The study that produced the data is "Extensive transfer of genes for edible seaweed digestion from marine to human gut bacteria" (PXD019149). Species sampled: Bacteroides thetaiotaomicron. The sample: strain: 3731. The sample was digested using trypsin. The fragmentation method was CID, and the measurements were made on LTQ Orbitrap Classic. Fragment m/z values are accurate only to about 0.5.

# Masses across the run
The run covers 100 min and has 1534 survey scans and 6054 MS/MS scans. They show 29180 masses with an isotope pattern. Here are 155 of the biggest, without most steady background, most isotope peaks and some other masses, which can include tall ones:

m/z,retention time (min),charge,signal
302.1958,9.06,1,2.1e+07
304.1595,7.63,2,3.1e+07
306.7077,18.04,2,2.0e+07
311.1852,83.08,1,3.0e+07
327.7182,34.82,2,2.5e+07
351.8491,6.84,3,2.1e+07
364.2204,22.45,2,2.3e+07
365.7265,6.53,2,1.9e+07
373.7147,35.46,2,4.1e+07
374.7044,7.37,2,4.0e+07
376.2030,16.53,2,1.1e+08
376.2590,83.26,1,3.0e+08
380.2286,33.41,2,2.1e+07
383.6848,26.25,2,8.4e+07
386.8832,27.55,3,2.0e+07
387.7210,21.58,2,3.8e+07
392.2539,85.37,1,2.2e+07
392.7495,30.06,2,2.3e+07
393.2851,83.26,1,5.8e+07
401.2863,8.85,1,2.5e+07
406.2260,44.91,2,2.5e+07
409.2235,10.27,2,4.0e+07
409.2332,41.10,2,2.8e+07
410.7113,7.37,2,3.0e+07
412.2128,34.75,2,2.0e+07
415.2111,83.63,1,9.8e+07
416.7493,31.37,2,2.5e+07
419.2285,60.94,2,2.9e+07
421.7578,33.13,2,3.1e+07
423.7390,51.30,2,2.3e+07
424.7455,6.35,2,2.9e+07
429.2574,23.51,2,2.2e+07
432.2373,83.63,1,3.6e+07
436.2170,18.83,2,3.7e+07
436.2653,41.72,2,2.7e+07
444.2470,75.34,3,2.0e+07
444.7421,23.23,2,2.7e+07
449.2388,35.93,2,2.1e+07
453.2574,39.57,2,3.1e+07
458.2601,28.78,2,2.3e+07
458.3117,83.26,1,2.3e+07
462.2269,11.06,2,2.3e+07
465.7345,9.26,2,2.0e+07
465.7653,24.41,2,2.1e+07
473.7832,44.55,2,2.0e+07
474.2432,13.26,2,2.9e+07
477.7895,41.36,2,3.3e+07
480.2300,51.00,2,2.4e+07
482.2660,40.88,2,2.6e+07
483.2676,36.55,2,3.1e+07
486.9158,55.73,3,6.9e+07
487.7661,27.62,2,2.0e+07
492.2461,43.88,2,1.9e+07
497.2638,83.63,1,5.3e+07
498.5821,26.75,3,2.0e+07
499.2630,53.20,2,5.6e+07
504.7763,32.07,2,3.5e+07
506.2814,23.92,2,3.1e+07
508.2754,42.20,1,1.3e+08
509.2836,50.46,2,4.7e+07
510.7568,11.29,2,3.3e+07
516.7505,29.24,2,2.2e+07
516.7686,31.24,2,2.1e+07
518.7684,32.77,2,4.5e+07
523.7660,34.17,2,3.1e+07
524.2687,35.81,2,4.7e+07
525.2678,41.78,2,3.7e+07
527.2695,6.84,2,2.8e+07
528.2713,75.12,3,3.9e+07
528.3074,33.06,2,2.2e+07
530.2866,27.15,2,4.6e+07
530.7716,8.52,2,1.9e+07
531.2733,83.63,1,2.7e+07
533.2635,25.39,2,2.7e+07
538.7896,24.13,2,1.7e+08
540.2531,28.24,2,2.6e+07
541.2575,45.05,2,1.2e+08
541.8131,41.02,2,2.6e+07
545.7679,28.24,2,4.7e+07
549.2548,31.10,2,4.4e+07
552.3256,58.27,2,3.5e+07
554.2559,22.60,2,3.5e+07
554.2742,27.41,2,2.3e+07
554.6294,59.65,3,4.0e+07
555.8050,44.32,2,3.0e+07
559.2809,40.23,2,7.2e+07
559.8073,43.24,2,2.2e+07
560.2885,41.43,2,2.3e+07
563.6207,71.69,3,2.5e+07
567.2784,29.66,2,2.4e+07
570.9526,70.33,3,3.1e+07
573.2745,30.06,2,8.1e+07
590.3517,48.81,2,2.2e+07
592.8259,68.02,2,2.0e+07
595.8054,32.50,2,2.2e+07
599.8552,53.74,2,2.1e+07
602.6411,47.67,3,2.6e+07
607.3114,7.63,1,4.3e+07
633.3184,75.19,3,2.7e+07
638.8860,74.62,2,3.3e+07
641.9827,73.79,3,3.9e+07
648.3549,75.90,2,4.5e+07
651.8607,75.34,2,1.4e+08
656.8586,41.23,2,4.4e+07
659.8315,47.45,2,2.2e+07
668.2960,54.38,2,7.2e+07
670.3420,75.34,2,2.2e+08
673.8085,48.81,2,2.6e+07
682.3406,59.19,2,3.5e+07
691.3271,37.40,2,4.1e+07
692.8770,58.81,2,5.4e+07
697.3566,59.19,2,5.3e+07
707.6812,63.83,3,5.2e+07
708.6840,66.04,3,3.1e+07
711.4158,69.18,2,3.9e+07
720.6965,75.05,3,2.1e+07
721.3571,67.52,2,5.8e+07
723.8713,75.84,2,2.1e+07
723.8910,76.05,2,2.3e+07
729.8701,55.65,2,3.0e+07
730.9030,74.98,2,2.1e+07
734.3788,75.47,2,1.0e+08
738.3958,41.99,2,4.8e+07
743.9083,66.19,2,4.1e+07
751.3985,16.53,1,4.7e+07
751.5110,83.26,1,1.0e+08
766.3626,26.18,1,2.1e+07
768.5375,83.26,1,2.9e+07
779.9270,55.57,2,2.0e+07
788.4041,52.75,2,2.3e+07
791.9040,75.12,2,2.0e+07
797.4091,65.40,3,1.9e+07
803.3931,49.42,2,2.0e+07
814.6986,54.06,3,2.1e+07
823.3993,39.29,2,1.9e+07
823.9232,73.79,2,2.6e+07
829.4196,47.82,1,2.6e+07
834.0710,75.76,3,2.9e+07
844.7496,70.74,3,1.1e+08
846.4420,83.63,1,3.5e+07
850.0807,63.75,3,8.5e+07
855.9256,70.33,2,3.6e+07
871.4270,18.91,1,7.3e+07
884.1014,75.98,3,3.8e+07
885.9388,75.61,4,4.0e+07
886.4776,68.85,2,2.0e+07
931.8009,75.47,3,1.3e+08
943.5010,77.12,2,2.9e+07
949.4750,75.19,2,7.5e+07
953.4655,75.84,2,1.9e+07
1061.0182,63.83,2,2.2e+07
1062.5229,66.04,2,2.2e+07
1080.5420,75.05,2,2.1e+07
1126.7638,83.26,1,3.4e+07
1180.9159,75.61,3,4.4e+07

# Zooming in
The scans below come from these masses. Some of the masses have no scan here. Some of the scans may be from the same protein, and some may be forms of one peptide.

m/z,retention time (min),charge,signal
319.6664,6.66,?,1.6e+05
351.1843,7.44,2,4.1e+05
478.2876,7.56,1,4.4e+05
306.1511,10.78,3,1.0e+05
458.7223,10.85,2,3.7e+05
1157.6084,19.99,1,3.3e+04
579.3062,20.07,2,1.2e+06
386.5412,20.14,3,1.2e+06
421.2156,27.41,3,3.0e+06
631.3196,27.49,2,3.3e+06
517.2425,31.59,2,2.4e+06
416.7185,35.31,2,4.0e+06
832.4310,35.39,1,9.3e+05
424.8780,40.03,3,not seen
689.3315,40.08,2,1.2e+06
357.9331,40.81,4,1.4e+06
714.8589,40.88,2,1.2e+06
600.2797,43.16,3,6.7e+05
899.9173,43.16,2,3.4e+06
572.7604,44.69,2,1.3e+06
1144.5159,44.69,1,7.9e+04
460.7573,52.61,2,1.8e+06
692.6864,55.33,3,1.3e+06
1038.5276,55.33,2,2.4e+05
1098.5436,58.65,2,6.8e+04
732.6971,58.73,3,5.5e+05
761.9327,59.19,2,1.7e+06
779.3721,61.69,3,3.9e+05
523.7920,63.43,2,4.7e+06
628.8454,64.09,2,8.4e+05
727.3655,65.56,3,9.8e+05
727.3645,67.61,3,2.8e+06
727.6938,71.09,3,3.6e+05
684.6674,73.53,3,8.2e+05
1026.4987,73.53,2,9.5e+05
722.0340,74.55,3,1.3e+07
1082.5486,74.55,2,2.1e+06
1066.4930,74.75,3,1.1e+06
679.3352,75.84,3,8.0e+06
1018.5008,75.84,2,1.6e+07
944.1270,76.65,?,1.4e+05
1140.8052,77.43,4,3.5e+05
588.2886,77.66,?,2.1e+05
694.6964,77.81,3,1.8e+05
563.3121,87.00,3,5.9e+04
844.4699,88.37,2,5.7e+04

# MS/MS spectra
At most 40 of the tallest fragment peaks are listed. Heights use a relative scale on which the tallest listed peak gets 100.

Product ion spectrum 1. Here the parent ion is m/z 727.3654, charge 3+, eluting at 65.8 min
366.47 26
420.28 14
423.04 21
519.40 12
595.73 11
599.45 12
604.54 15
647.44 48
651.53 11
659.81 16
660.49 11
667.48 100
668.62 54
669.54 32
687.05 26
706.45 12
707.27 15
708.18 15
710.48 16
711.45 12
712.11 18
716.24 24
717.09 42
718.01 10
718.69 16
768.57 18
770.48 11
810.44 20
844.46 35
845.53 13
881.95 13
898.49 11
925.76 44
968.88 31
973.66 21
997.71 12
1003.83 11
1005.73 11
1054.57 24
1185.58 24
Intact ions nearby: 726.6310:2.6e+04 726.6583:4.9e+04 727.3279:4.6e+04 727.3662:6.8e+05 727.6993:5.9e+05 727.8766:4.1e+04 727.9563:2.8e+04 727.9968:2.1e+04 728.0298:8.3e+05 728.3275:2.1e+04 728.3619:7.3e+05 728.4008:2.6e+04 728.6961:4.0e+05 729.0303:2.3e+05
Leading candidate: KDGNSINAMYLELPVM(+15.99)AAAR 90%
From: PorT family protein (BatF92_23910, A0A139KJU6)
Peak labels: y_7++ (366.47), y_8+ (844.46), y_9+ (973.66), y_18++ (968.88), b_11++ (604.54), b_19++ (1003.83), b_12-H2O++ (659.81), y_8+ isotope (845.53)

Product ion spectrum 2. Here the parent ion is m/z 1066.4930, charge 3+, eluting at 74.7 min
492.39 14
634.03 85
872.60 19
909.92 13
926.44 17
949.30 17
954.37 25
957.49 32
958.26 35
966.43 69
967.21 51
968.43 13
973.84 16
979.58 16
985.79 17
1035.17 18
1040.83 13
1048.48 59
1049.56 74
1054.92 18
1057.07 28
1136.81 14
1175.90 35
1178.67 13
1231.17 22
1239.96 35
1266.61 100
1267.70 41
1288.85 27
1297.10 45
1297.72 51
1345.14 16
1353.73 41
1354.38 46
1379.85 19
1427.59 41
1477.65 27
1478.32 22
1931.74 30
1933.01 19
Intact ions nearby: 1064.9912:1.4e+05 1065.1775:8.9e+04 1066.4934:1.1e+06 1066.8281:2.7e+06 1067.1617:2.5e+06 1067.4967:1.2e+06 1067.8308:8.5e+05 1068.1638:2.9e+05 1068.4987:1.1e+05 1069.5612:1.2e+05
Leading candidate: DQTFIDQTDNLYHLNLPQDTGFESTER 99%
From: a variant or close relative of RNA polymerase sigma factor (PO127_14870, A0AAP3SGH2)
Peak labels: y_8+ (926.44), y_11+ (1266.61), y_11++ (634.03), y_12+ (1379.85), y_15++ (872.60), y_16++ (954.37), y_20++ (1175.90), y_21++ (1239.96), y_22++ (1297.10), y_24++ (1427.59), y_25++ (1477.65), y_25+++ (985.79), b_8+ (949.30), b_15++ (909.92), b_16+ (1931.74), b_16++ (966.43), b_19++ (1136.81), y_25-H2O+++ (979.58), b_16-H2O++ (957.49), y_4+ or b_4+ (492.39), y_23++ or b_23++ (1353.73), y_11+ isotope (1267.70)

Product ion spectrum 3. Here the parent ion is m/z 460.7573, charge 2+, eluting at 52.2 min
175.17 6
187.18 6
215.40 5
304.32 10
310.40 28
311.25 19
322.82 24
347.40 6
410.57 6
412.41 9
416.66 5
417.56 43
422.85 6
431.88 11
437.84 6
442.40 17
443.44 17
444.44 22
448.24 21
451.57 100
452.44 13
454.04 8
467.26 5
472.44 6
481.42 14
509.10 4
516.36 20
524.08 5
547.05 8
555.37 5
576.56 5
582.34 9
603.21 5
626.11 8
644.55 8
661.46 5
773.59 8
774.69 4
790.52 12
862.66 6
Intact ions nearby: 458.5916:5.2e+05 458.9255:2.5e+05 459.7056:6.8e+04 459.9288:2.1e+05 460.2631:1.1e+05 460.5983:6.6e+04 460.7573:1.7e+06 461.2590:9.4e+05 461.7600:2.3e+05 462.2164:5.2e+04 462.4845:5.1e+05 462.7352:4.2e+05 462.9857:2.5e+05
Leading candidate: unidentified

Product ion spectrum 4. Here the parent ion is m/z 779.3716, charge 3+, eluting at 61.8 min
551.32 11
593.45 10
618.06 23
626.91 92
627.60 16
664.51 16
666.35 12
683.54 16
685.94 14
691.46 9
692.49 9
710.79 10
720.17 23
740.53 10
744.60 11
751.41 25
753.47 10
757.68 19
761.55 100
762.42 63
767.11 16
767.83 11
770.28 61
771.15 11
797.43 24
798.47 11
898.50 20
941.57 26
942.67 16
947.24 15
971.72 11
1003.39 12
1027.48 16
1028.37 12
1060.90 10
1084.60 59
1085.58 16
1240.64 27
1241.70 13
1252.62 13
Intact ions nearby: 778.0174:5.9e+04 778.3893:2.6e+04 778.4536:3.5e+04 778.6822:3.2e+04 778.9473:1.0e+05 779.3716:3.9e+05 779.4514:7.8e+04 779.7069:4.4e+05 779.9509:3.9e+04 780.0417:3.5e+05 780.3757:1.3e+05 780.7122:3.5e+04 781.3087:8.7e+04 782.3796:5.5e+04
Leading candidate: TDNLYHLNLPQETGFESTEK 99%
From: RNA polymerase sigma factor (PO127_14870, A0AAP3SGH2)
Peak labels: y_5+ (593.45), y_7+ (797.43), y_8+ (898.50), y_9+ (1027.48), y_11+ (1252.62), y_11++ (626.91), y_12++ (683.54), y_16++ (947.24), y_18++ (1060.90), b_9+ (1084.60), b_12++ (720.17), b_13++ (770.28), b_13-H2O++ (761.55), y_13++ or y_6+ (740.53), y_7+ isotope (798.47), y_9+ isotope (1028.37), b_9+ isotope (1085.58)

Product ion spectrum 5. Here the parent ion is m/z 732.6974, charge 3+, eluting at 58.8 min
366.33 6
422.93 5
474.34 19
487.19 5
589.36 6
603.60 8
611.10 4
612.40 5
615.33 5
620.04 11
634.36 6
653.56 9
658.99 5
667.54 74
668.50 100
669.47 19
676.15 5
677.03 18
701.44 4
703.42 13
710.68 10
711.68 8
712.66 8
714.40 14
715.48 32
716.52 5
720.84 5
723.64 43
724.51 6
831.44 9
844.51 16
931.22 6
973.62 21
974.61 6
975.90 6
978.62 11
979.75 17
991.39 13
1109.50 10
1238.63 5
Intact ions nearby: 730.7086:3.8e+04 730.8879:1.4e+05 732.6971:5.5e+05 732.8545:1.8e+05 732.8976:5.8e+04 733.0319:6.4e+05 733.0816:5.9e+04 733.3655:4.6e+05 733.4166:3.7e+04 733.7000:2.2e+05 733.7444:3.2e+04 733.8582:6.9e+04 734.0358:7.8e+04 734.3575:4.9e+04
Against scan 1, this peptide measures about 16.00 Da heavier. The peaks in common include that scan's y_7++, y_8+ and y_9+. Shifted by that mass, divided by the ion's charge: that scan's b_11++ to 612.40.
Leading candidate: KDGNSINAM(+15.99)YLELPVM(+15.99)AAAR 90%
From: PorT family protein (BatF92_23910, A0A139KJU6)
Peak labels: y_6+ (634.36), y_7++ (366.33), y_8+ (844.51), y_8++ (422.93), y_9+ (973.62), y_9++ (487.19), b_6+ (615.33), b_9++ (474.34), b_11++ (612.40), b_12++ (677.03), b_15++ (831.44), b_18++ (975.90), y_7-NH3+ (714.40), a_7+ (701.44), y_9+ isotope (974.61)

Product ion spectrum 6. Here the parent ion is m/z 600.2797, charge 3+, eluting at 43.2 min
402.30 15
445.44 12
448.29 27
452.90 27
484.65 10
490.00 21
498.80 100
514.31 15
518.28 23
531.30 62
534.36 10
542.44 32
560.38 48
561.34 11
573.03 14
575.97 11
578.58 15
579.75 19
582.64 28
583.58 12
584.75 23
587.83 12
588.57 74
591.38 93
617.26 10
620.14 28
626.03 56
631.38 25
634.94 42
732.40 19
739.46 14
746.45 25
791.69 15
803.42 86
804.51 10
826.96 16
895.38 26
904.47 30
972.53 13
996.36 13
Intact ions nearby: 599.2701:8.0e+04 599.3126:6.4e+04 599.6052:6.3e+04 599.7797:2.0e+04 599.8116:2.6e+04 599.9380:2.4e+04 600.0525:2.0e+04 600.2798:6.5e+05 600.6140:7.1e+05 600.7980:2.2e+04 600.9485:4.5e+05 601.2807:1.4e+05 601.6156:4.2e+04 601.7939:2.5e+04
Leading candidate: VGM(+15.99)NISNYTGDADLNAK 99%
From: PorT family protein (BatF92_23910, A0A139KJU6)
Peak labels: y_4+ (445.44), y_5+ (560.38), y_6+ (631.38), y_7+ (746.45), y_8+ (803.42), y_8++ (402.30), y_9+ (904.47), y_9++ (452.90), y_10++ (534.36), y_11++ (591.38), y_12++ (634.94), b_5+ (531.30), b_7+ (732.40), b_8+ (895.38), b_8++ (448.29), b_9++ (498.80), b_11++ (584.75), b_15++ (791.69), b_16++ (826.96), b_5-NH3+ (514.31), b_10-H2O++ (518.28), b_11-H2O++ (575.97), y_5+ isotope (561.34), y_8+ isotope (804.51)

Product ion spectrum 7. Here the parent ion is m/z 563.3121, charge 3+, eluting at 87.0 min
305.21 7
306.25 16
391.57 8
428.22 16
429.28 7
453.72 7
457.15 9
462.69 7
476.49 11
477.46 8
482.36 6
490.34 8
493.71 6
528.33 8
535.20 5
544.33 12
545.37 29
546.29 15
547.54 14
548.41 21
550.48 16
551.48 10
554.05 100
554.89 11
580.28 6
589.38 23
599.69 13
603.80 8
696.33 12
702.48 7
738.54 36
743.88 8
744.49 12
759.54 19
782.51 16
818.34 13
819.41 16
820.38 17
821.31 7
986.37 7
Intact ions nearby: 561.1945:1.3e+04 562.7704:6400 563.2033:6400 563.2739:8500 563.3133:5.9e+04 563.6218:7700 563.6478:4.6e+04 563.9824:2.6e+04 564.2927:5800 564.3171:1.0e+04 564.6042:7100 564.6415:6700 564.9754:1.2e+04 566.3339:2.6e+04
Leading candidate: VIVGLDGQFGLVDVEK 99%
From: PorT family protein (BatF92_23910, A0A139KJU6)
Peak labels: y_4+ (490.34), y_5+ (589.38), y_6+ (702.48), y_7+ (759.54), y_8++ (453.72), y_11++ (603.80), y_14++ (738.54), b_5+ (482.36), b_8+ (782.51), b_10++ (493.71), b_11++ (550.48)

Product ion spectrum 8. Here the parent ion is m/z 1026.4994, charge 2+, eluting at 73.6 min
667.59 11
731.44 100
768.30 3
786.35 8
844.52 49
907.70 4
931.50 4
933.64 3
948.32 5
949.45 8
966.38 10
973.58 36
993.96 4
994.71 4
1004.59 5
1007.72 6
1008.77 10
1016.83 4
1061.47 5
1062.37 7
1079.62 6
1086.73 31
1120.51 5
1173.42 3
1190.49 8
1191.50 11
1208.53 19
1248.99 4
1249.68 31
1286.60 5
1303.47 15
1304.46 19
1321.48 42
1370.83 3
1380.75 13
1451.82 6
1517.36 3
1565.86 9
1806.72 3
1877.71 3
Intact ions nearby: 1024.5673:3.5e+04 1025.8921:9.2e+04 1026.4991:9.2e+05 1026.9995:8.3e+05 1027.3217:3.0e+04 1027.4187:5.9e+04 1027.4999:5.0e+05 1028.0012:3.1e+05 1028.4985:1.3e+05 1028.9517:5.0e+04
Leading candidate: DGNSINAMYLELPVM(+15.99)AAAR 99%
From: PorT family protein (BatF92_23910, A0A139KJU6)
Peak labels: y_7+ (731.44), y_8+ (844.52), y_9+ (973.58), y_10+ (1086.73), y_11+ (1249.68), y_12+ (1380.75), y_13+ (1451.82), y_14+ (1565.86), b_9+ (966.38), b_10+ (1079.62), b_11+ (1208.53), b_12+ (1321.48), y_17-H2O++ (931.50), b_8-NH3+ (786.35), b_9-H2O+ (948.32), b_9-NH3+ (949.45), b_10-H2O+ (1061.47), b_10-NH3+ (1062.37), b_11-H2O+ (1190.49), b_11-NH3+ (1191.50)

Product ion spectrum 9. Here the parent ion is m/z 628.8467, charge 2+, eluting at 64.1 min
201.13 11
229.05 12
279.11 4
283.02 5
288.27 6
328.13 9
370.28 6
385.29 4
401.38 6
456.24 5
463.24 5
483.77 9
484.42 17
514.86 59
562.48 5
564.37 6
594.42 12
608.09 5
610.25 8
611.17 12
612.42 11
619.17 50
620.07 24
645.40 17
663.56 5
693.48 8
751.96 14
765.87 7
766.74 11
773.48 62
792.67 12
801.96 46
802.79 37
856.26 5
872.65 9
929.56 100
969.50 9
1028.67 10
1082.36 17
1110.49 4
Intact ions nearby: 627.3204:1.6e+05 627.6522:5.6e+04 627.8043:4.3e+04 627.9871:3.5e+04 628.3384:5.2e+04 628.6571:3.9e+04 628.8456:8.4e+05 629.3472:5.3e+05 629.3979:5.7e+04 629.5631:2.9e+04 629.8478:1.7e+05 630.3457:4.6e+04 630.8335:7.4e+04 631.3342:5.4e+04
Leading candidate: DLVGVQDELLR 99%
From: RNA polymerase sigma factor (PO127_14870, A0AAP3SGH2)
Peak labels: y_2+ (288.27), y_3+ (401.38), y_5+ (645.40), y_6+ (773.48), y_7+ (872.65), y_8+ (929.56), y_9+ (1028.67), y_9++ (514.86), b_2+ (229.05), b_3+ (328.13), b_4+ (385.29), b_5+ (484.42), b_6+ (612.42), b_9+ (969.50), y_10-H2O++ (562.48), b_6-H2O+ (594.42), a_2+ (201.13)

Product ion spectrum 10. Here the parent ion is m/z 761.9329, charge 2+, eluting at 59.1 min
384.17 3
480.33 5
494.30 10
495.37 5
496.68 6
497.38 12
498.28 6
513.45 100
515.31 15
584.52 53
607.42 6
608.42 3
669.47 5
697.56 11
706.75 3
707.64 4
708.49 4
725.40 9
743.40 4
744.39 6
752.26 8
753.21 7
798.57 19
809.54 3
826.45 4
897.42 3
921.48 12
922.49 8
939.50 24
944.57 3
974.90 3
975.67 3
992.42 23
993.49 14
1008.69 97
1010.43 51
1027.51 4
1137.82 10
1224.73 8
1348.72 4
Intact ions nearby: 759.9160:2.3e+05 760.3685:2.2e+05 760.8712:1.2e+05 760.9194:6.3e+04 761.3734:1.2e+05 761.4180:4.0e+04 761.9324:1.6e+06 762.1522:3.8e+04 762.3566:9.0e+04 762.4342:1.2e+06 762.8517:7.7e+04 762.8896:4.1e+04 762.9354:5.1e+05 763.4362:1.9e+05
Leading candidate: ANLSEPITLAPLQR 99%
From: Deoxyuridine 5'-triphosphate nucleotidohydrolase (dut, Q8A245)
Peak labels: y_4+ (513.45), y_5+ (584.52), y_6+ (697.56), y_7+ (798.57), y_9+ (1008.69), y_10+ (1137.82), y_11+ (1224.73), y_12++ (669.47), b_5+ (515.31), b_7+ (725.40), b_8+ (826.45), b_9+ (939.50), b_10+ (1010.43), b_13+ (1348.72), b_5-H2O+ (497.38), b_8-NH3+ (809.54), b_9-H2O+ (921.48), b_10-H2O+ (992.42), b_10-H2O+ isotope (993.49)

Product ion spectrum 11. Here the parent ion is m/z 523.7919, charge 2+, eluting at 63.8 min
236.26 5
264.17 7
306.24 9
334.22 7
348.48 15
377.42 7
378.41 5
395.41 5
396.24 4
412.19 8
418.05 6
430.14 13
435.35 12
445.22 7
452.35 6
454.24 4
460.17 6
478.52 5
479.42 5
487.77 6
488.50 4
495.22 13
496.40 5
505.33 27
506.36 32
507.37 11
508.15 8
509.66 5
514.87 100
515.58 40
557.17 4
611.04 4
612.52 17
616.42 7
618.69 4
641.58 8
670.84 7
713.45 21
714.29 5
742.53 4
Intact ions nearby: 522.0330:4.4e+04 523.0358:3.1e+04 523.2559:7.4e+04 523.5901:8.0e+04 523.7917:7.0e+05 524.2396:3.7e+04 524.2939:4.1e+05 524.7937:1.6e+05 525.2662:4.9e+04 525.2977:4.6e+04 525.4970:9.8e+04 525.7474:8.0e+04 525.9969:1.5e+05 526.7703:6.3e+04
Leading candidate: WFTPGIGLR 60%; else anything else 40%
From: OmpA family protein (BatF92_16560, A0A0P0FMW7), if the peptide is right
Peak labels: y_6+ (612.52), y_7+ (713.45), b_2+ (334.22), b_3+ (435.35), y_7-H2O++ (348.48), a_2+ (306.24), prec-H2O++ (514.87), y_7+ isotope (714.29)

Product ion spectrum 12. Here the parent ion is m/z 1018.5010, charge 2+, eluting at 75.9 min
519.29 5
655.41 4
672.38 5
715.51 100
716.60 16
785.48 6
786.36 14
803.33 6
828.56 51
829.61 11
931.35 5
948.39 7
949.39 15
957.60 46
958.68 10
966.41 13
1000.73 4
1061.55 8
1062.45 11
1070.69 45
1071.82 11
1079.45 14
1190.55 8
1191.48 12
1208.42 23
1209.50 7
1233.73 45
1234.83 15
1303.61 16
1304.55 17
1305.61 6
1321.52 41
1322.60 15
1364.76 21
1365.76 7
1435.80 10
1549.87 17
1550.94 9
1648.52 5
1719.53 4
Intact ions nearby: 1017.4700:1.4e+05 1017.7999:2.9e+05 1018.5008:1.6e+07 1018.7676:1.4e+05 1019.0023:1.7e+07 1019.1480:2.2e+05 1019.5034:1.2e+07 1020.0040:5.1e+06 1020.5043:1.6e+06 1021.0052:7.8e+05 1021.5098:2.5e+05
Against scan 8, this peptide measures about 16.00 Da lighter. Recurring here: scan 8's b_9+, b_10+ and b_12+. Shifted by that mass: that scan's y_7+ to 715.51, y_8+ to 828.56, y_9+ to 957.60, y_10+ to 1070.69, y_11+ to 1233.73.
Leading candidate: DGNSINAMYLELPVMAAAR 99%
From: PorT family protein (BatF92_23910, A0A139KJU6)
Peak labels: y_5+ (519.29), y_7+ (715.51), y_8+ (828.56), y_9+ (957.60), y_10+ (1070.69), y_11+ (1233.73), y_12+ (1364.76), y_13+ (1435.80), y_14+ (1549.87), b_7+ (672.38), b_8+ (803.33), b_9+ (966.41), b_10+ (1079.45), b_12+ (1321.52), b_7-NH3+ (655.41), b_8-H2O+ (785.48), b_8-NH3+ (786.36), b_9-H2O+ (948.39), b_9-NH3+ (949.39), b_10-H2O+ (1061.55), b_10-NH3+ (1062.45), b_11-H2O+ (1190.55), b_11-NH3+ (1191.48), b_12-H2O+ (1303.61), b_12-NH3+ (1304.55), y_7+ isotope (716.60), y_8+ isotope (829.61), y_9+ isotope (958.68), y_10+ isotope (1071.82), y_11+ isotope (1234.83), b_12-NH3+ isotope (1305.61), b_12+ isotope (1322.60), y_12+ isotope (1365.76), y_14+ isotope (1550.94)

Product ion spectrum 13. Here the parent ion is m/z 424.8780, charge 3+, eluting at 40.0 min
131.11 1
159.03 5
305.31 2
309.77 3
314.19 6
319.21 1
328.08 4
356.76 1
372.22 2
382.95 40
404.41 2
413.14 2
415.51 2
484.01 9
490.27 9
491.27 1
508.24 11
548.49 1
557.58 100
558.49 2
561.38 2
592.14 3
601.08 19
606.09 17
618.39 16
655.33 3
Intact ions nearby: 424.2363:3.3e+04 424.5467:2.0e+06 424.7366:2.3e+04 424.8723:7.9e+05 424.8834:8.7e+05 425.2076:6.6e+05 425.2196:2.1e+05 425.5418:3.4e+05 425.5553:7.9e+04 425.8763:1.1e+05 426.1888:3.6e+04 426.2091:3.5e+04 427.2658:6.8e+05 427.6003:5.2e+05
Leading candidate: KYDTFGDDALK 90%
From: PorT family protein (BatF92_23910, A0A139KJU6)
Peak labels: y_5+ (561.38), y_6+ (618.39), y_6++ (309.77), y_7++ (382.95), b_4+ (508.24), b_5+ (655.33), b_5++ (328.08), y_3-NH3+ (314.19), b_4-H2O+ (490.27), b_4-H2O+ isotope (491.27)

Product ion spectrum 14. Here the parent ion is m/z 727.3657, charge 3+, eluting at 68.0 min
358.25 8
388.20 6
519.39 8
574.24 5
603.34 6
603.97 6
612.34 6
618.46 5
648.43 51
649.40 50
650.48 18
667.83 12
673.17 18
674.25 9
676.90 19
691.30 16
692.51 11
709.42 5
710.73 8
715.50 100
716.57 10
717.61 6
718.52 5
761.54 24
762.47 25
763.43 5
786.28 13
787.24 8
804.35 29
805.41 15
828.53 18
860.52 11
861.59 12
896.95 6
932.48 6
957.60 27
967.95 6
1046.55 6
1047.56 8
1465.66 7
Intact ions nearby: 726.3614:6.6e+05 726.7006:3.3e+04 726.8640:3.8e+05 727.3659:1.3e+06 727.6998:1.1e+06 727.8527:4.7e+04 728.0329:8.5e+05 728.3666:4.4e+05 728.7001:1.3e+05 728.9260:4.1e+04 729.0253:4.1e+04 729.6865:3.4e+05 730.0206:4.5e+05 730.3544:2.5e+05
Relative to scan 5, this peptide measures about 16.00 Da lighter. Recurring here: that scan's b_11++ and b_12++. Shifted by that mass, divided by the ion's charge: that scan's b_18++ to 967.95, y_6+ to 618.46, y_7++ to 358.25, y_8+ to 828.53, y_9+ to 957.60.
Leading candidate: KDGNSINAM(+15.99)YLELPVMAAAR 90%
From: PorT family protein (BatF92_23910, A0A139KJU6)
Peak labels: y_4+ (388.20), y_5+ (519.39), y_6+ (618.46), y_7+ (715.50), y_7++ (358.25), y_8+ (828.53), y_9+ (957.60), y_12++ (691.30), b_11++ (612.34), b_12++ (676.90), b_13+ (1465.66), b_16++ (896.95), b_17++ (932.48), b_18++ (967.95), b_11-H2O++ (603.34), b_12-H2O++ (667.83), y_7+ isotope (716.57)

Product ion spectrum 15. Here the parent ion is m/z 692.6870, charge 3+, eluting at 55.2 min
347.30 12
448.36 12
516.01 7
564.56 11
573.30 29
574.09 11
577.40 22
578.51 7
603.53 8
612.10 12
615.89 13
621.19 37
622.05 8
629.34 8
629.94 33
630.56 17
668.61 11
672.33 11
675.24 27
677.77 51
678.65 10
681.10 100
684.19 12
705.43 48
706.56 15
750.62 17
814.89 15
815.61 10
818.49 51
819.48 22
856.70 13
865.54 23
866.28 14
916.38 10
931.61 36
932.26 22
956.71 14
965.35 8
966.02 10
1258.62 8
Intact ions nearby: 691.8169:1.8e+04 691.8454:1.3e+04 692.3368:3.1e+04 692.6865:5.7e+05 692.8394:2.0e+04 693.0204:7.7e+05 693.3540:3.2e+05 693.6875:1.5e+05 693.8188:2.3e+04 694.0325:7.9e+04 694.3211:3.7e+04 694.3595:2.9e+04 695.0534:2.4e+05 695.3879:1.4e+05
Leading candidate: LTTDREEANDLLQETSLK 99%
From: RNA polymerase sigma factor (PO127_14870, A0AAP3SGH2)
Peak labels: y_3+ (347.30), y_4+ (448.36), y_5+ (577.40), y_6+ (705.43), y_7+ (818.49), y_8+ (931.61), y_12++ (681.10), b_8+ (916.38), b_9++ (516.01), b_10++ (573.30), b_11+ (1258.62), b_11++ (629.94), b_13++ (750.62), b_15++ (865.54), b_17++ (965.35), b_10-H2O++ (564.56), b_15-H2O++ (856.70), b_17-H2O++ (956.71), y_5+ isotope (578.51), y_6+ isotope (706.56), y_7+ isotope (819.48)

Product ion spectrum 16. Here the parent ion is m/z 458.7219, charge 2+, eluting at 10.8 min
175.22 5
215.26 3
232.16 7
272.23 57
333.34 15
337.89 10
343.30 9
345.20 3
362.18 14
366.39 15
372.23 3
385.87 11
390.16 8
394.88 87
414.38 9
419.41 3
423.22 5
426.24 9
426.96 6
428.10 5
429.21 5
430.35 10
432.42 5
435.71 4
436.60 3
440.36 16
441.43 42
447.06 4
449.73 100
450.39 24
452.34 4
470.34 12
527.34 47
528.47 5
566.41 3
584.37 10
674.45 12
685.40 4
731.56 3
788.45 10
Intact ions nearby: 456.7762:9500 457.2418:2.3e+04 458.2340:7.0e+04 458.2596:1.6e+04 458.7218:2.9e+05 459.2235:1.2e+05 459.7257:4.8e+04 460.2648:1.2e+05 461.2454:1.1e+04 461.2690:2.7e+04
Leading candidate: GAGGFGHTGR 99%
From: Deoxyuridine 5'-triphosphate nucleotidohydrolase (dut, Q8A245)
Peak labels: y_1+ (175.22), y_2+ (232.16), y_3+ (333.34), y_4+ (470.34), y_5+ (527.34), y_6+ (674.45), y_6++ (337.89), y_7+ (731.56), y_7++ (366.39), y_8+ (788.45), y_8++ (394.88), y_9++ (430.35), b_5+ (390.16), b_7+ (584.37), b_8+ (685.40), b_8++ (343.30), y_4-H2O+ (452.34), y_8-H2O++ (385.87), b_5-H2O+ (372.23), b_6-H2O+ (429.21), b_7-H2O+ (566.41), prec-H2O++ (449.73), y_5+ isotope (528.47)

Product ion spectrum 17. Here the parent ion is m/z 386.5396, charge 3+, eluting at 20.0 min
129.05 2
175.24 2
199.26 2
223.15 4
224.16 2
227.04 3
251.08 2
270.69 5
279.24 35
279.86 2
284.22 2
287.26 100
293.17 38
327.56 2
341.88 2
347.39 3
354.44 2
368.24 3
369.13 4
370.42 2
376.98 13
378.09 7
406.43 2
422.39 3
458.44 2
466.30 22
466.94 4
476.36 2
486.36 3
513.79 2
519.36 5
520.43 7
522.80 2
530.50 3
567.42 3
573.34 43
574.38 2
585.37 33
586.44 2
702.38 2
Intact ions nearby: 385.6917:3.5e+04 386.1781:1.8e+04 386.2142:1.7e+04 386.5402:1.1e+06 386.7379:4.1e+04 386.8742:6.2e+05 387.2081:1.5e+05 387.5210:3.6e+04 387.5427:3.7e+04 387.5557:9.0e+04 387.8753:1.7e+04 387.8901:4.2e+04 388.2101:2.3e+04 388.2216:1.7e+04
Leading candidate: LKDEVPEAEK 99%
From: Dabb family protein (BatF92_14550, A0A0P0FRP1)
Peak labels: y_3+ (347.39), y_4+ (476.36), y_5+ (573.34), y_5++ (287.26), y_9++ (522.80), b_4+ (486.36), b_5+ (585.37), b_5++ (293.17), b_6++ (341.88), b_7++ (406.43), b_5-H2O+ (567.42), y_5+ isotope (574.38), b_5+ isotope (586.44)

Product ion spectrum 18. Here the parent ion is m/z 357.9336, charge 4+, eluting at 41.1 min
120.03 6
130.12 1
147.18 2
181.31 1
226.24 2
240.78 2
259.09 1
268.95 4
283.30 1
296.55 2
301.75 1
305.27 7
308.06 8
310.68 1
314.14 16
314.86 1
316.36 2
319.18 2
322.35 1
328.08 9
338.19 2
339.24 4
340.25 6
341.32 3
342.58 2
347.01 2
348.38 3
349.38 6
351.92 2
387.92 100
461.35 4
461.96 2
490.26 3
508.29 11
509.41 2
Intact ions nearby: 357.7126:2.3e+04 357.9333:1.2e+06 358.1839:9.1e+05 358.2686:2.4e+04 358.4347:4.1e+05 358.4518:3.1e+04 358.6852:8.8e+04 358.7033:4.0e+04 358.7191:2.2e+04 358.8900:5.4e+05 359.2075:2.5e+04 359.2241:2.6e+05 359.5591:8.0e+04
Against scan 13, the neutral mass is about 156.09 Da heavier. The peaks in common include that scan's b_4+ and b_5++. Shifted by that mass, divided by the ion's charge: scan 13's y_6++ to 387.92 (y_7++ here), y_7++ to 461.35 (y_8++ here).
Leading candidate: KYDTFGDDALKR 85%; else anything else 15%
From: PorT family protein (BatF92_23910, A0A139KJU6)
Peak labels: y_7++ (387.92), y_8++ (461.35), y_8+++ (308.06), b_4+ (508.29), b_5++ (328.08), b_4-H2O+ (490.26), imm(F) (120.03), b_4+ isotope (509.41)

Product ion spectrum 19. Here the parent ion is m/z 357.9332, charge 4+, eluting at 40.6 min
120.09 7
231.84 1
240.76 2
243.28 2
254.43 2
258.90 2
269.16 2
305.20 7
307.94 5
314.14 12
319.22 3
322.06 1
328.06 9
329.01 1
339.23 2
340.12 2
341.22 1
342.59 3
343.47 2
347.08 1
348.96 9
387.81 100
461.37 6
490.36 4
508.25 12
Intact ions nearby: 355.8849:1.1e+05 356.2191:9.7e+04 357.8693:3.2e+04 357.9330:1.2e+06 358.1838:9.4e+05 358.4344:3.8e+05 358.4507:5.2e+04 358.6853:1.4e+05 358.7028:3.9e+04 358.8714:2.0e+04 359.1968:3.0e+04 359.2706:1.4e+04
The same precursor as scan 18. The peaks in common include scan 18's b_4+, b_5++, y_7++, y_8++ and y_8+++.
Leading candidate: KYDTFGDDALKR 85%; else anything else 15%
From: PorT family protein (BatF92_23910, A0A139KJU6)
Peak labels: y_7++ (387.81), y_8++ (461.37), y_8+++ (307.94), b_4+ (508.25), b_5++ (328.06), b_4-H2O+ (490.36), imm(F) (120.09)

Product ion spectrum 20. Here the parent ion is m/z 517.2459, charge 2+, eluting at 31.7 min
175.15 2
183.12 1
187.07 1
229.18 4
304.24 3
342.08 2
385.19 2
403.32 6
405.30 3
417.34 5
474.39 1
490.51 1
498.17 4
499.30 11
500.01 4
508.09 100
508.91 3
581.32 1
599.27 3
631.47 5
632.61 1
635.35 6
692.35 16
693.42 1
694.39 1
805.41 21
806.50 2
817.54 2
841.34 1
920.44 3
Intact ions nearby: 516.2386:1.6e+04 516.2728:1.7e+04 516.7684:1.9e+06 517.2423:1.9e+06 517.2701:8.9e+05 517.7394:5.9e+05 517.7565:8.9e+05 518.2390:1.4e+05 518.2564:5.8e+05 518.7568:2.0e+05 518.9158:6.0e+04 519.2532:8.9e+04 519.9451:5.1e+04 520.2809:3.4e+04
Leading candidate: IDLGN(+0.98)DTER 95%
From: PorT family protein (BatF92_23910, A0A139KJU6)
Peak labels: y_1+ (175.15), y_2+ (304.24), y_3+ (405.30), y_5+ (635.35), y_6+ (692.35), y_7+ (805.41), y_7++ (403.32), y_8+ (920.44), b_2+ (229.18), prec-H2O++ (508.09), y_6+ isotope (693.42), y_7+ isotope (806.50)

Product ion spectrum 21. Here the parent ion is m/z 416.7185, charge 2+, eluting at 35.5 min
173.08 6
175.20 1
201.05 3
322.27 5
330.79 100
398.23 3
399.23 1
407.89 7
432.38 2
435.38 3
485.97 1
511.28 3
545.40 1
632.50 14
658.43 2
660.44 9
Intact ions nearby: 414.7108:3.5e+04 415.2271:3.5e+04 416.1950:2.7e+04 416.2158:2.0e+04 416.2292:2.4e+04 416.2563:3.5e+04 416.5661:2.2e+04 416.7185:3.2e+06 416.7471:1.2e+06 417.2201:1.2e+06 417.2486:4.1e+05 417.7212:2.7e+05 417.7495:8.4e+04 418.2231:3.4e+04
Leading candidate: GDPQLFR 98%
From: Redoxin domain-containing protein (KHY35_04620, A0A3E5H952)
Peak labels: y_1+ (175.20), y_2+ (322.27), y_3+ (435.38), y_5+ (660.44), y_5++ (330.79), b_2+ (173.08), b_4+ (398.23), b_5+ (511.28), b_6+ (658.43), y_4-H2O+ (545.40), prec-H2O++ (407.89)

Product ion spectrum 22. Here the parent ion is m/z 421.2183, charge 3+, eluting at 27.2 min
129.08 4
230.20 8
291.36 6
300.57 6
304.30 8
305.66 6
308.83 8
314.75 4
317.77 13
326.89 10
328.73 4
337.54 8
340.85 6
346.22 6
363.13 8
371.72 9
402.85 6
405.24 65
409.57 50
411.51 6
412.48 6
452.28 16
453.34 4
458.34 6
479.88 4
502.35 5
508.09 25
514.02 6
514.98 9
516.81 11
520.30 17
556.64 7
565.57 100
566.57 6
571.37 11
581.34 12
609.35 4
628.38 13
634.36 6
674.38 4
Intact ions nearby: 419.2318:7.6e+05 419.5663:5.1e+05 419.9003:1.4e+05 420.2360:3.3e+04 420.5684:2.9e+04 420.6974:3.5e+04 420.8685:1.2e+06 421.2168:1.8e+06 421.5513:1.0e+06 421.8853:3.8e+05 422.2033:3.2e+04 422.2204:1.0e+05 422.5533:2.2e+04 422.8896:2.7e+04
Compared with scan 20, the neutral mass is about 228.16 Da heavier. Recurring here: that scan's y_2+, y_3+ and y_7++.
Leading candidate: TKIDLGNDTER 99%
From: PorT family protein (BatF92_23910, A0A139KJU6)
Peak labels: y_2+ (304.30), y_3+ (405.24), y_4+ (520.30), y_5+ (634.36), y_5++ (317.77), y_6++ (346.22), y_7++ (402.85), y_9++ (516.81), b_2+ (230.20), b_4+ (458.34), b_5+ (571.37), b_6+ (628.38), b_6++ (314.75), b_7++ (371.72), b_9++ (479.88), y_4-H2O+ (502.35), y_5-H2O++ (308.83)

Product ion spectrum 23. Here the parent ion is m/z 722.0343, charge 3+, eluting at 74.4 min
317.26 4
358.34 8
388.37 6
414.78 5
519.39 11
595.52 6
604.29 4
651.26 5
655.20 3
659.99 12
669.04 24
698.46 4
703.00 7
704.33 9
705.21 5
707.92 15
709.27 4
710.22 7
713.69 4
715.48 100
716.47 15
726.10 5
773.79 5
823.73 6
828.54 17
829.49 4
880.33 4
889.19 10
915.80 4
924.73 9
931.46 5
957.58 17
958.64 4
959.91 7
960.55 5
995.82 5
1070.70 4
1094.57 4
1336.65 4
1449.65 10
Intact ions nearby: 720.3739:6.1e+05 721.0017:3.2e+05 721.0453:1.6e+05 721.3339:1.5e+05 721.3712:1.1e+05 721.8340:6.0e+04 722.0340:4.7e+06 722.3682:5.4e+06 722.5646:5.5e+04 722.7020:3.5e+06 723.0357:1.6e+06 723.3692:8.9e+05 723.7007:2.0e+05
Against scan 1, the neutral mass is about 15.99 Da lighter. The peaks in common include scan 1's b_11++. Shifted by that mass, divided by the ion's charge: that scan's b_19++ to 995.82, y_7++ to 358.34, y_8+ to 828.54, y_9+ to 957.58.
Leading candidate: KDGNSINAMYLELPVMAAAR 99%
From: PorT family protein (BatF92_23910, A0A139KJU6)
Peak labels: y_3+ (317.26), y_4+ (388.37), y_5+ (519.39), y_7+ (715.48), y_7++ (358.34), y_8+ (828.54), y_8++ (414.78), y_9+ (957.58), y_10+ (1070.70), b_9+ (931.46), b_10+ (1094.57), b_11++ (604.29), b_12+ (1336.65), b_12++ (669.04), b_13+ (1449.65), b_16++ (889.19), b_17++ (924.73), b_18++ (959.91), b_19++ (995.82), y_7-NH3+ (698.46), b_11-H2O++ (595.52), b_12-H2O++ (659.99), y_7+ isotope (716.47), y_8+ isotope (829.49), y_9+ isotope (958.64)

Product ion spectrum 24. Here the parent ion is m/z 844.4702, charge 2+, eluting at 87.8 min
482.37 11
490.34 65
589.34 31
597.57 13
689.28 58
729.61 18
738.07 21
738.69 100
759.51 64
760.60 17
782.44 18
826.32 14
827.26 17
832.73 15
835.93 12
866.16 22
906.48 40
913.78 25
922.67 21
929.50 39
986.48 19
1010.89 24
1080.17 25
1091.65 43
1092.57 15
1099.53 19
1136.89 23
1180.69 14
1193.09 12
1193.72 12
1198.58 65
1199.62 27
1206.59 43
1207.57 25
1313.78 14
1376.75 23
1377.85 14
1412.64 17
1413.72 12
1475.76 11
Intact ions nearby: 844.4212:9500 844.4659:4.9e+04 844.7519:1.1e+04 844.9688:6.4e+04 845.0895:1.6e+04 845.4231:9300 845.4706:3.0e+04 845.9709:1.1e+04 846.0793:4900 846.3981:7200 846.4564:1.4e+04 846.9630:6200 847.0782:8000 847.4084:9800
The same neutral mass as scan 7, in a different charge state. Recurring here: scan 7's b_5+, b_8+, y_4+, y_5+, y_7+ and y_14++.
Leading candidate: VIVGLDGQFGLVDVEK 99%
From: PorT family protein (BatF92_23910, A0A139KJU6)
Peak labels: y_4+ (490.34), y_5+ (589.34), y_7+ (759.51), y_8+ (906.48), y_10+ (1091.65), y_11+ (1206.59), y_13+ (1376.75), y_13++ (689.28), y_14+ (1475.76), y_14++ (738.69), b_5+ (482.37), b_8+ (782.44), b_9+ (929.50), b_10+ (986.48), b_11+ (1099.53), b_12+ (1198.58), b_13+ (1313.78), b_14+ (1412.64), b_12-H2O+ (1180.69), y_7+ isotope (760.60), y_10+ isotope (1092.57), b_12+ isotope (1199.62), y_11+ isotope (1207.57), y_13+ isotope (1377.85), b_14+ isotope (1413.72)

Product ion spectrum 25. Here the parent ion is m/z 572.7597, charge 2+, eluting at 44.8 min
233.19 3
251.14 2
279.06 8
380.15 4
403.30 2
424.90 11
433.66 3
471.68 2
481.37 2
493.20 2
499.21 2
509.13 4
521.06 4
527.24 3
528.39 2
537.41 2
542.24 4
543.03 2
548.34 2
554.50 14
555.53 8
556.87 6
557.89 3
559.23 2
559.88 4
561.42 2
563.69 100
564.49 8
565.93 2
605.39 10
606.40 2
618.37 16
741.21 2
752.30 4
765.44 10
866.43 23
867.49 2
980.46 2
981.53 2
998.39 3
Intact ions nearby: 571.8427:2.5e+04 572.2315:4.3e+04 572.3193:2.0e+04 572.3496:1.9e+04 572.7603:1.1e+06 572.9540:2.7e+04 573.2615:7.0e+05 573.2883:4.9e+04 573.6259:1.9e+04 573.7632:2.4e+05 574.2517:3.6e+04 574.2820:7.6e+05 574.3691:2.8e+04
Compared with scan 13, the neutral mass is about 128.11 Da lighter. Recurring here: that scan's y_6+. Moved by the same mass: that scan's b_4+ to 380.15 (b_3+ here), b_5+ to 527.24 (b_4+ here).
Leading candidate: YDTFGDDALK 99%
From: PorT family protein (BatF92_23910, A0A139KJU6)
Peak labels: y_6+ (618.37), y_7+ (765.44), y_8+ (866.43), y_8++ (433.66), b_2+ (279.06), b_3+ (380.15), b_4+ (527.24), b_9+ (998.39), y_8-H2O++ (424.90), b_4-H2O+ (509.13), b_9-H2O+ (980.46), a_2+ (251.14), prec-H2O++ (563.69), y_8+ isotope (867.49)

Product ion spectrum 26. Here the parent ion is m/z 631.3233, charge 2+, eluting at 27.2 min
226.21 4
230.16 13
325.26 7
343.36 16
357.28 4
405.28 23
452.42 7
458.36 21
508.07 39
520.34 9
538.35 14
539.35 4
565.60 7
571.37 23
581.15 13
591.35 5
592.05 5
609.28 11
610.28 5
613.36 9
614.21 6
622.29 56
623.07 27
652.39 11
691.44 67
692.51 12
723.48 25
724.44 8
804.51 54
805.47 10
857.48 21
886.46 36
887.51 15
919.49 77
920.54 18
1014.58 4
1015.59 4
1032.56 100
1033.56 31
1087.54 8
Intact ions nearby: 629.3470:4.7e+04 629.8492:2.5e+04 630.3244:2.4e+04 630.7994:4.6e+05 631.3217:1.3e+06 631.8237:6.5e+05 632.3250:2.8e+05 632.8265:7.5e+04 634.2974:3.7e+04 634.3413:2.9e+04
Same neutral mass as scan 22, in a different charge state and at about the same time. Recurring here: that scan's b_2+, b_4+, b_5+, y_3+ and y_4+.
Leading candidate: TKIDLGNDTER 99%
From: PorT family protein (BatF92_23910, A0A139KJU6)
Peak labels: y_3+ (405.28), y_4+ (520.34), y_6+ (691.44), y_7+ (804.51), y_8+ (919.49), y_9+ (1032.56), y_10++ (581.15), b_2+ (230.16), b_3+ (343.36), b_4+ (458.36), b_5+ (571.37), b_8+ (857.48), b_10+ (1087.54), y_9-H2O+ (1014.58), y_9-H2O++ (508.07), b_3-H2O+ (325.26), prec-H2O++ (622.29), y_6+ isotope (692.51), y_7+ isotope (805.47), y_8+ isotope (920.54), y_9+ isotope (1033.56)

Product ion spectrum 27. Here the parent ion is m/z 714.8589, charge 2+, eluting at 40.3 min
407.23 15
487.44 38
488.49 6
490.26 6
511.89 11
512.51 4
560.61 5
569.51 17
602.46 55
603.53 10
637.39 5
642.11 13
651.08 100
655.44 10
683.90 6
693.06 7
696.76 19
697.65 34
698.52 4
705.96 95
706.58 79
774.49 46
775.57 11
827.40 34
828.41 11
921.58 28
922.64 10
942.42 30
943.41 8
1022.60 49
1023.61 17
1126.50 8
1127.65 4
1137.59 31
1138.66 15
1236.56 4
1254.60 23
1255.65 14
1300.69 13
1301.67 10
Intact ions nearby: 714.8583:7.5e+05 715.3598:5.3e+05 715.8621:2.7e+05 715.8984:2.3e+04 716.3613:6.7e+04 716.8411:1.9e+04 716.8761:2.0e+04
Leading candidate: KYDTFGDDALKR 99%
From: PorT family protein (BatF92_23910, A0A139KJU6)
Peak labels: y_4+ (487.44), y_5+ (602.46), y_7+ (774.49), y_8+ (921.58), y_9+ (1022.60), y_9++ (511.89), y_10+ (1137.59), y_10++ (569.51), y_11+ (1300.69), y_11++ (651.08), b_3+ (407.23), b_5+ (655.44), b_7+ (827.40), b_8+ (942.42), b_10+ (1126.50), b_11+ (1254.60), y_11-H2O++ (642.11), b_4-H2O+ (490.26), b_5-H2O+ (637.39), b_11-H2O+ (1236.56), prec-H2O++ (705.96), y_4+ isotope (488.49), y_5+ isotope (603.53), y_7+ isotope (775.57), b_7+ isotope (828.41), y_8+ isotope (922.64), b_8+ isotope (943.41), y_9+ isotope (1023.61), b_10+ isotope (1127.65), y_10+ isotope (1138.66), b_11+ isotope (1255.65), y_11+ isotope (1301.67)

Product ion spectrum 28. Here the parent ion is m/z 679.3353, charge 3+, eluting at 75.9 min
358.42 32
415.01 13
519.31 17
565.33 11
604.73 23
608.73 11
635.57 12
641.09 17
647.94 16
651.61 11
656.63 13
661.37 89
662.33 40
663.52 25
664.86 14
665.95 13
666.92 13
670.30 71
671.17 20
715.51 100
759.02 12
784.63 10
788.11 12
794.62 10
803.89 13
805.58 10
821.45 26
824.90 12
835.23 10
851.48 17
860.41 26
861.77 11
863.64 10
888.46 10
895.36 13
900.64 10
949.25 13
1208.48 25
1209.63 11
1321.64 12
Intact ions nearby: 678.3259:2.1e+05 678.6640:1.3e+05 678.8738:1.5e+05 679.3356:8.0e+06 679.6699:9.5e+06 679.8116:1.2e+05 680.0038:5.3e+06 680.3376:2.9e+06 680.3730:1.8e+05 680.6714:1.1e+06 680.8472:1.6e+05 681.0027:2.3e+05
Same neutral mass as scan 12, in a different charge state and at about the same time. The peaks in common include scan 12's b_12+, y_5+ and y_7+.
Leading candidate: DGNSINAMYLELPVMAAAR 60%; else anything else 40%
From: PorT family protein (BatF92_23910, A0A139KJU6), if the peptide is right
Peak labels: y_5+ (519.31), y_7+ (715.51), y_7++ (358.42), y_8++ (415.01), b_11+ (1208.48), b_11++ (604.73), b_12+ (1321.64), b_12++ (661.37), b_15++ (824.90), b_16++ (860.41), b_16-H2O++ (851.48), b_11+ isotope (1209.63)

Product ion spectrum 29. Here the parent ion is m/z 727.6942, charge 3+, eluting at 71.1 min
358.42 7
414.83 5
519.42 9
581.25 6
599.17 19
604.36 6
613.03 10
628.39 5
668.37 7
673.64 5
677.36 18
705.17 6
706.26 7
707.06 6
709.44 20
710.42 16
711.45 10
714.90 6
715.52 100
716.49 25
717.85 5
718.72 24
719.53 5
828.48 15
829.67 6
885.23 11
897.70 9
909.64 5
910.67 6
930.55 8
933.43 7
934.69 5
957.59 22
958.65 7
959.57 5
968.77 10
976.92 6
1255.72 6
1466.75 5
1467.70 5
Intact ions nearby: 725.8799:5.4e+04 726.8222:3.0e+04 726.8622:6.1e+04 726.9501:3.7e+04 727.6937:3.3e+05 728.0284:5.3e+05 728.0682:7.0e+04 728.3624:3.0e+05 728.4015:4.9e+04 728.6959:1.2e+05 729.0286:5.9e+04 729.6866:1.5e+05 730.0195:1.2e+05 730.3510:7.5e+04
Compared with scan 14, the neutral mass is about 0.99 Da heavier. The peaks in common include that scan's b_12++, y_5+, y_7+, y_7++, y_8+ and y_9+.
Leading candidate: KDGN(+0.98)SINAM(+15.99)YLELPVMAAAR 70%; else KDGNSIN(+0.98)AM(+15.99)YLELPVMAAAR 10%; else anything else 20%
From: PorT family protein (BatF92_23910, A0A139KJU6)
Peak labels for the first candidate: y_5+ (519.42), y_7+ (715.52), y_7++ (358.42), y_8+ (828.48), y_8++ (414.83), y_9+ (957.59), b_11++ (613.03), b_12++ (677.36), b_13+ (1466.75), b_16++ (897.70), b_18++ (968.77), b_9-H2O+ (930.55), b_12-H2O++ (668.37), y_7+ isotope (716.49), y_8+ isotope (829.67), y_9+ isotope (958.65), b_13+ isotope (1467.70)

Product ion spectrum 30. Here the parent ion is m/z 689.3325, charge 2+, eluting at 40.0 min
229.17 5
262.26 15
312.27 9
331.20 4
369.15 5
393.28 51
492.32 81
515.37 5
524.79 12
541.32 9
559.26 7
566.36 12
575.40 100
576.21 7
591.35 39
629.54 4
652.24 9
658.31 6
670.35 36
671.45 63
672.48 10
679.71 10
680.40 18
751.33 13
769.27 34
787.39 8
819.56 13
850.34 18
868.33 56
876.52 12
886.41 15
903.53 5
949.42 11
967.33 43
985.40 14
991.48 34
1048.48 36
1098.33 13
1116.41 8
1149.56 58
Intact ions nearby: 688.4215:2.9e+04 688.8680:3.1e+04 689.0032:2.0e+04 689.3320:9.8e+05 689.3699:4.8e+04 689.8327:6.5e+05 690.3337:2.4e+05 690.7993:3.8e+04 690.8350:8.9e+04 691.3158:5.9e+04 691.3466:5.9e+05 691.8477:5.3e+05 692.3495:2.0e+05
Leading candidate: EVTGN(+0.98)GEVVVMDK 99%
From: Redoxin domain-containing protein (KHY35_04620, A0A3E5H952)
Peak labels: y_2+ (262.26), y_3+ (393.28), y_4+ (492.32), y_5+ (591.35), y_7+ (819.56), y_8+ (876.52), y_9+ (991.48), y_10+ (1048.48), y_10++ (524.79), y_11+ (1149.56), y_11++ (575.40), b_2+ (229.17), b_6+ (559.26), b_8+ (787.39), b_9+ (886.41), b_10+ (985.40), b_11+ (1116.41), y_11-H2O++ (566.36), b_3-H2O+ (312.27), b_4-H2O+ (369.15), b_6-H2O+ (541.32), b_7-H2O+ (670.35), b_8-H2O+ (769.27), prec-H2O++ (680.40)

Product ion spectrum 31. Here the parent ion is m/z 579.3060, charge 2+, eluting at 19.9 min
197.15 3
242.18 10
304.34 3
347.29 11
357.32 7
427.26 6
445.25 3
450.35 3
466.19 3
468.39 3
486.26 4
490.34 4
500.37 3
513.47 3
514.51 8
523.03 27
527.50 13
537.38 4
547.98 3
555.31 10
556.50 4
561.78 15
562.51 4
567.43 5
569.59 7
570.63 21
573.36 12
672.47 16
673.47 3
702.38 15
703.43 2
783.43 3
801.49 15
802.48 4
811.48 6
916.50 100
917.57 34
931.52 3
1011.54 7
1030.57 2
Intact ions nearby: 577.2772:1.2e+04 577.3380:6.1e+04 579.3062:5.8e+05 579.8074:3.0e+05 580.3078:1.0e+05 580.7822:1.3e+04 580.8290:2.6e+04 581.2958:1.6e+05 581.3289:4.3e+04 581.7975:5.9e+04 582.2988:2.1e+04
The same neutral mass as scan 17, in a different charge state and at about the same time. The peaks in common include scan 17's b_4+, y_3+, y_5+ and y_9++.
Leading candidate: LKDEVPEAEK 99%
From: Dabb family protein (BatF92_14550, A0A0P0FRP1)
Peak labels: y_3+ (347.29), y_5+ (573.36), y_6+ (672.47), y_7+ (801.49), y_8+ (916.50), y_9++ (523.03), b_2+ (242.18), b_3+ (357.32), b_4+ (486.26), b_7+ (811.48), b_9+ (1011.54), y_5-H2O+ (555.31), y_7-H2O+ (783.43), b_4-H2O+ (468.39), b_5-H2O+ (567.43), prec-H2O++ (570.63), y_5-H2O+ isotope (556.50), y_6+ isotope (673.47), y_7+ isotope (802.48), y_8+ isotope (917.57)

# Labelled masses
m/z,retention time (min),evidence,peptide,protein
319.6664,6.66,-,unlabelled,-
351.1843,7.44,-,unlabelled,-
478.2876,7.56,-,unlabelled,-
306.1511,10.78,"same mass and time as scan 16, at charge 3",GAGGFGHTGR,dut
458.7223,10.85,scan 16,GAGGFGHTGR,dut
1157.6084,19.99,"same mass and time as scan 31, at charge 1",LKDEVPEAEK,Dabb family protein (A0A0P0FRP1)
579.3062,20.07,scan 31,LKDEVPEAEK,Dabb family protein (A0A0P0FRP1)
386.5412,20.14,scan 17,LKDEVPEAEK,Dabb family protein (A0A0P0FRP1)
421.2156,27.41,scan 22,TKIDLGNDTER,PorT family protein (A0A139KJU6)
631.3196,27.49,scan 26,TKIDLGNDTER,PorT family protein (A0A139KJU6)
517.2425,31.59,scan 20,IDLGN(+0.98)DTER,PorT family protein (A0A139KJU6)
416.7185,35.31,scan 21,GDPQLFR,Redoxin domain-containing protein (A0A3E5H952)
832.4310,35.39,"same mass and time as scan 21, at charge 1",GDPQLFR,Redoxin domain-containing protein (A0A3E5H952)
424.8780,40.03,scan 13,KYDTFGDDALK,PorT family protein (A0A139KJU6)
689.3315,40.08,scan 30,EVTGN(+0.98)GEVVVMDK,Redoxin domain-containing protein (A0A3E5H952)
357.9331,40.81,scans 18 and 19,KYDTFGDDALKR,PorT family protein (A0A139KJU6)
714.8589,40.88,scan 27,KYDTFGDDALKR,PorT family protein (A0A139KJU6)
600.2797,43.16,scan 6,VGM(+15.99)NISNYTGDADLNAK,PorT family protein (A0A139KJU6)
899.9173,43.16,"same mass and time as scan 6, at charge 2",VGM(+15.99)NISNYTGDADLNAK,PorT family protein (A0A139KJU6)
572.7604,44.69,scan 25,YDTFGDDALK,PorT family protein (A0A139KJU6)
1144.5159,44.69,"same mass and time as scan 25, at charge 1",YDTFGDDALK,PorT family protein (A0A139KJU6)
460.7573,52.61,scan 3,unlabelled,-
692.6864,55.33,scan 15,LTTDREEANDLLQETSLK,RNA polymerase sigma factor (A0AAP3SGH2)
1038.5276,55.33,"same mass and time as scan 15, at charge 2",LTTDREEANDLLQETSLK,RNA polymerase sigma factor (A0AAP3SGH2)
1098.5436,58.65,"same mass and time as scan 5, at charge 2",KDGNSINAM(+15.99)YLELPVM(+15.99)AAAR,PorT family protein (A0A139KJU6)
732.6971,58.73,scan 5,KDGNSINAM(+15.99)YLELPVM(+15.99)AAAR,PorT family protein (A0A139KJU6)
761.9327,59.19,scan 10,ANLSEPITLAPLQR,dut
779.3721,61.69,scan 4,TDNLYHLNLPQETGFESTEK,RNA polymerase sigma factor (A0AAP3SGH2)
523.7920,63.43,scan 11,WFTPGIGLR (uncertain),"OmpA family protein (A0A0P0FMW7), if the peptide is right"
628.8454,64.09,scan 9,DLVGVQDELLR,RNA polymerase sigma factor (A0AAP3SGH2)
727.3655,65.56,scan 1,KDGNSINAMYLELPVM(+15.99)AAAR,PorT family protein (A0A139KJU6)
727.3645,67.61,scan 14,KDGNSINAM(+15.99)YLELPVMAAAR,PorT family protein (A0A139KJU6)
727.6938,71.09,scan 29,KDGN(+0.98)SINAM(+15.99)YLELPVMAAAR (site uncertain),PorT family protein (A0A139KJU6)
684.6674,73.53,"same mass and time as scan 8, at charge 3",DGNSINAMYLELPVM(+15.99)AAAR,PorT family protein (A0A139KJU6)
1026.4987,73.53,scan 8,DGNSINAMYLELPVM(+15.99)AAAR,PorT family protein (A0A139KJU6)
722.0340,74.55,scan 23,KDGNSINAMYLELPVMAAAR,PorT family protein (A0A139KJU6)
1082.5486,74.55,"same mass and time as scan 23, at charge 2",KDGNSINAMYLELPVMAAAR,PorT family protein (A0A139KJU6)
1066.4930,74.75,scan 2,DQTFIDQTDNLYHLNLPQDTGFESTER,a variant or close relative of RNA polymerase sigma factor (A0AAP3SGH2)
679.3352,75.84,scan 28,DGNSINAMYLELPVMAAAR (uncertain),"PorT family protein (A0A139KJU6), if the peptide is right"
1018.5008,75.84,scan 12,DGNSINAMYLELPVMAAAR,PorT family protein (A0A139KJU6)
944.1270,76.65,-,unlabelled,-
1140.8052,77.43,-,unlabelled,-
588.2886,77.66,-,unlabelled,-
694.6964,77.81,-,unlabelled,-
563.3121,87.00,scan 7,VIVGLDGQFGLVDVEK,PorT family protein (A0A139KJU6)
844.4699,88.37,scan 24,VIVGLDGQFGLVDVEK,PorT family protein (A0A139KJU6)

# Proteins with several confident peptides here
- Scans 1, 5, 6, 7, 8, 12, 13, 14, 18, 19, 20, 22, 23, 24, 25, 26, 27 and 29: 9 peptides of PorT family protein (BatF92_23910, A0A139KJU6). These scans cover residues 28-44, 76-95, 120-142 and 158-173 of its 190 residues. Scan 28 may belong here too.
- Scans 2, 4, 9 and 15: 4 peptides of RNA polymerase sigma factor (PO127_14870, A0AAP3SGH2) or of its close relatives.
- Scans 10 and 16: 2 peptides of Deoxyuridine 5'-triphosphate nucleotidohydrolase (dut, Q8A245). These scans cover residues 28-41 and 134-143 of its 144 residues.
- Scans 21 and 30: 2 peptides of Redoxin domain-containing protein (KHY35_04620, A0A3E5H952). These scans cover residues 32-44 and 130-136 of its 154 residues.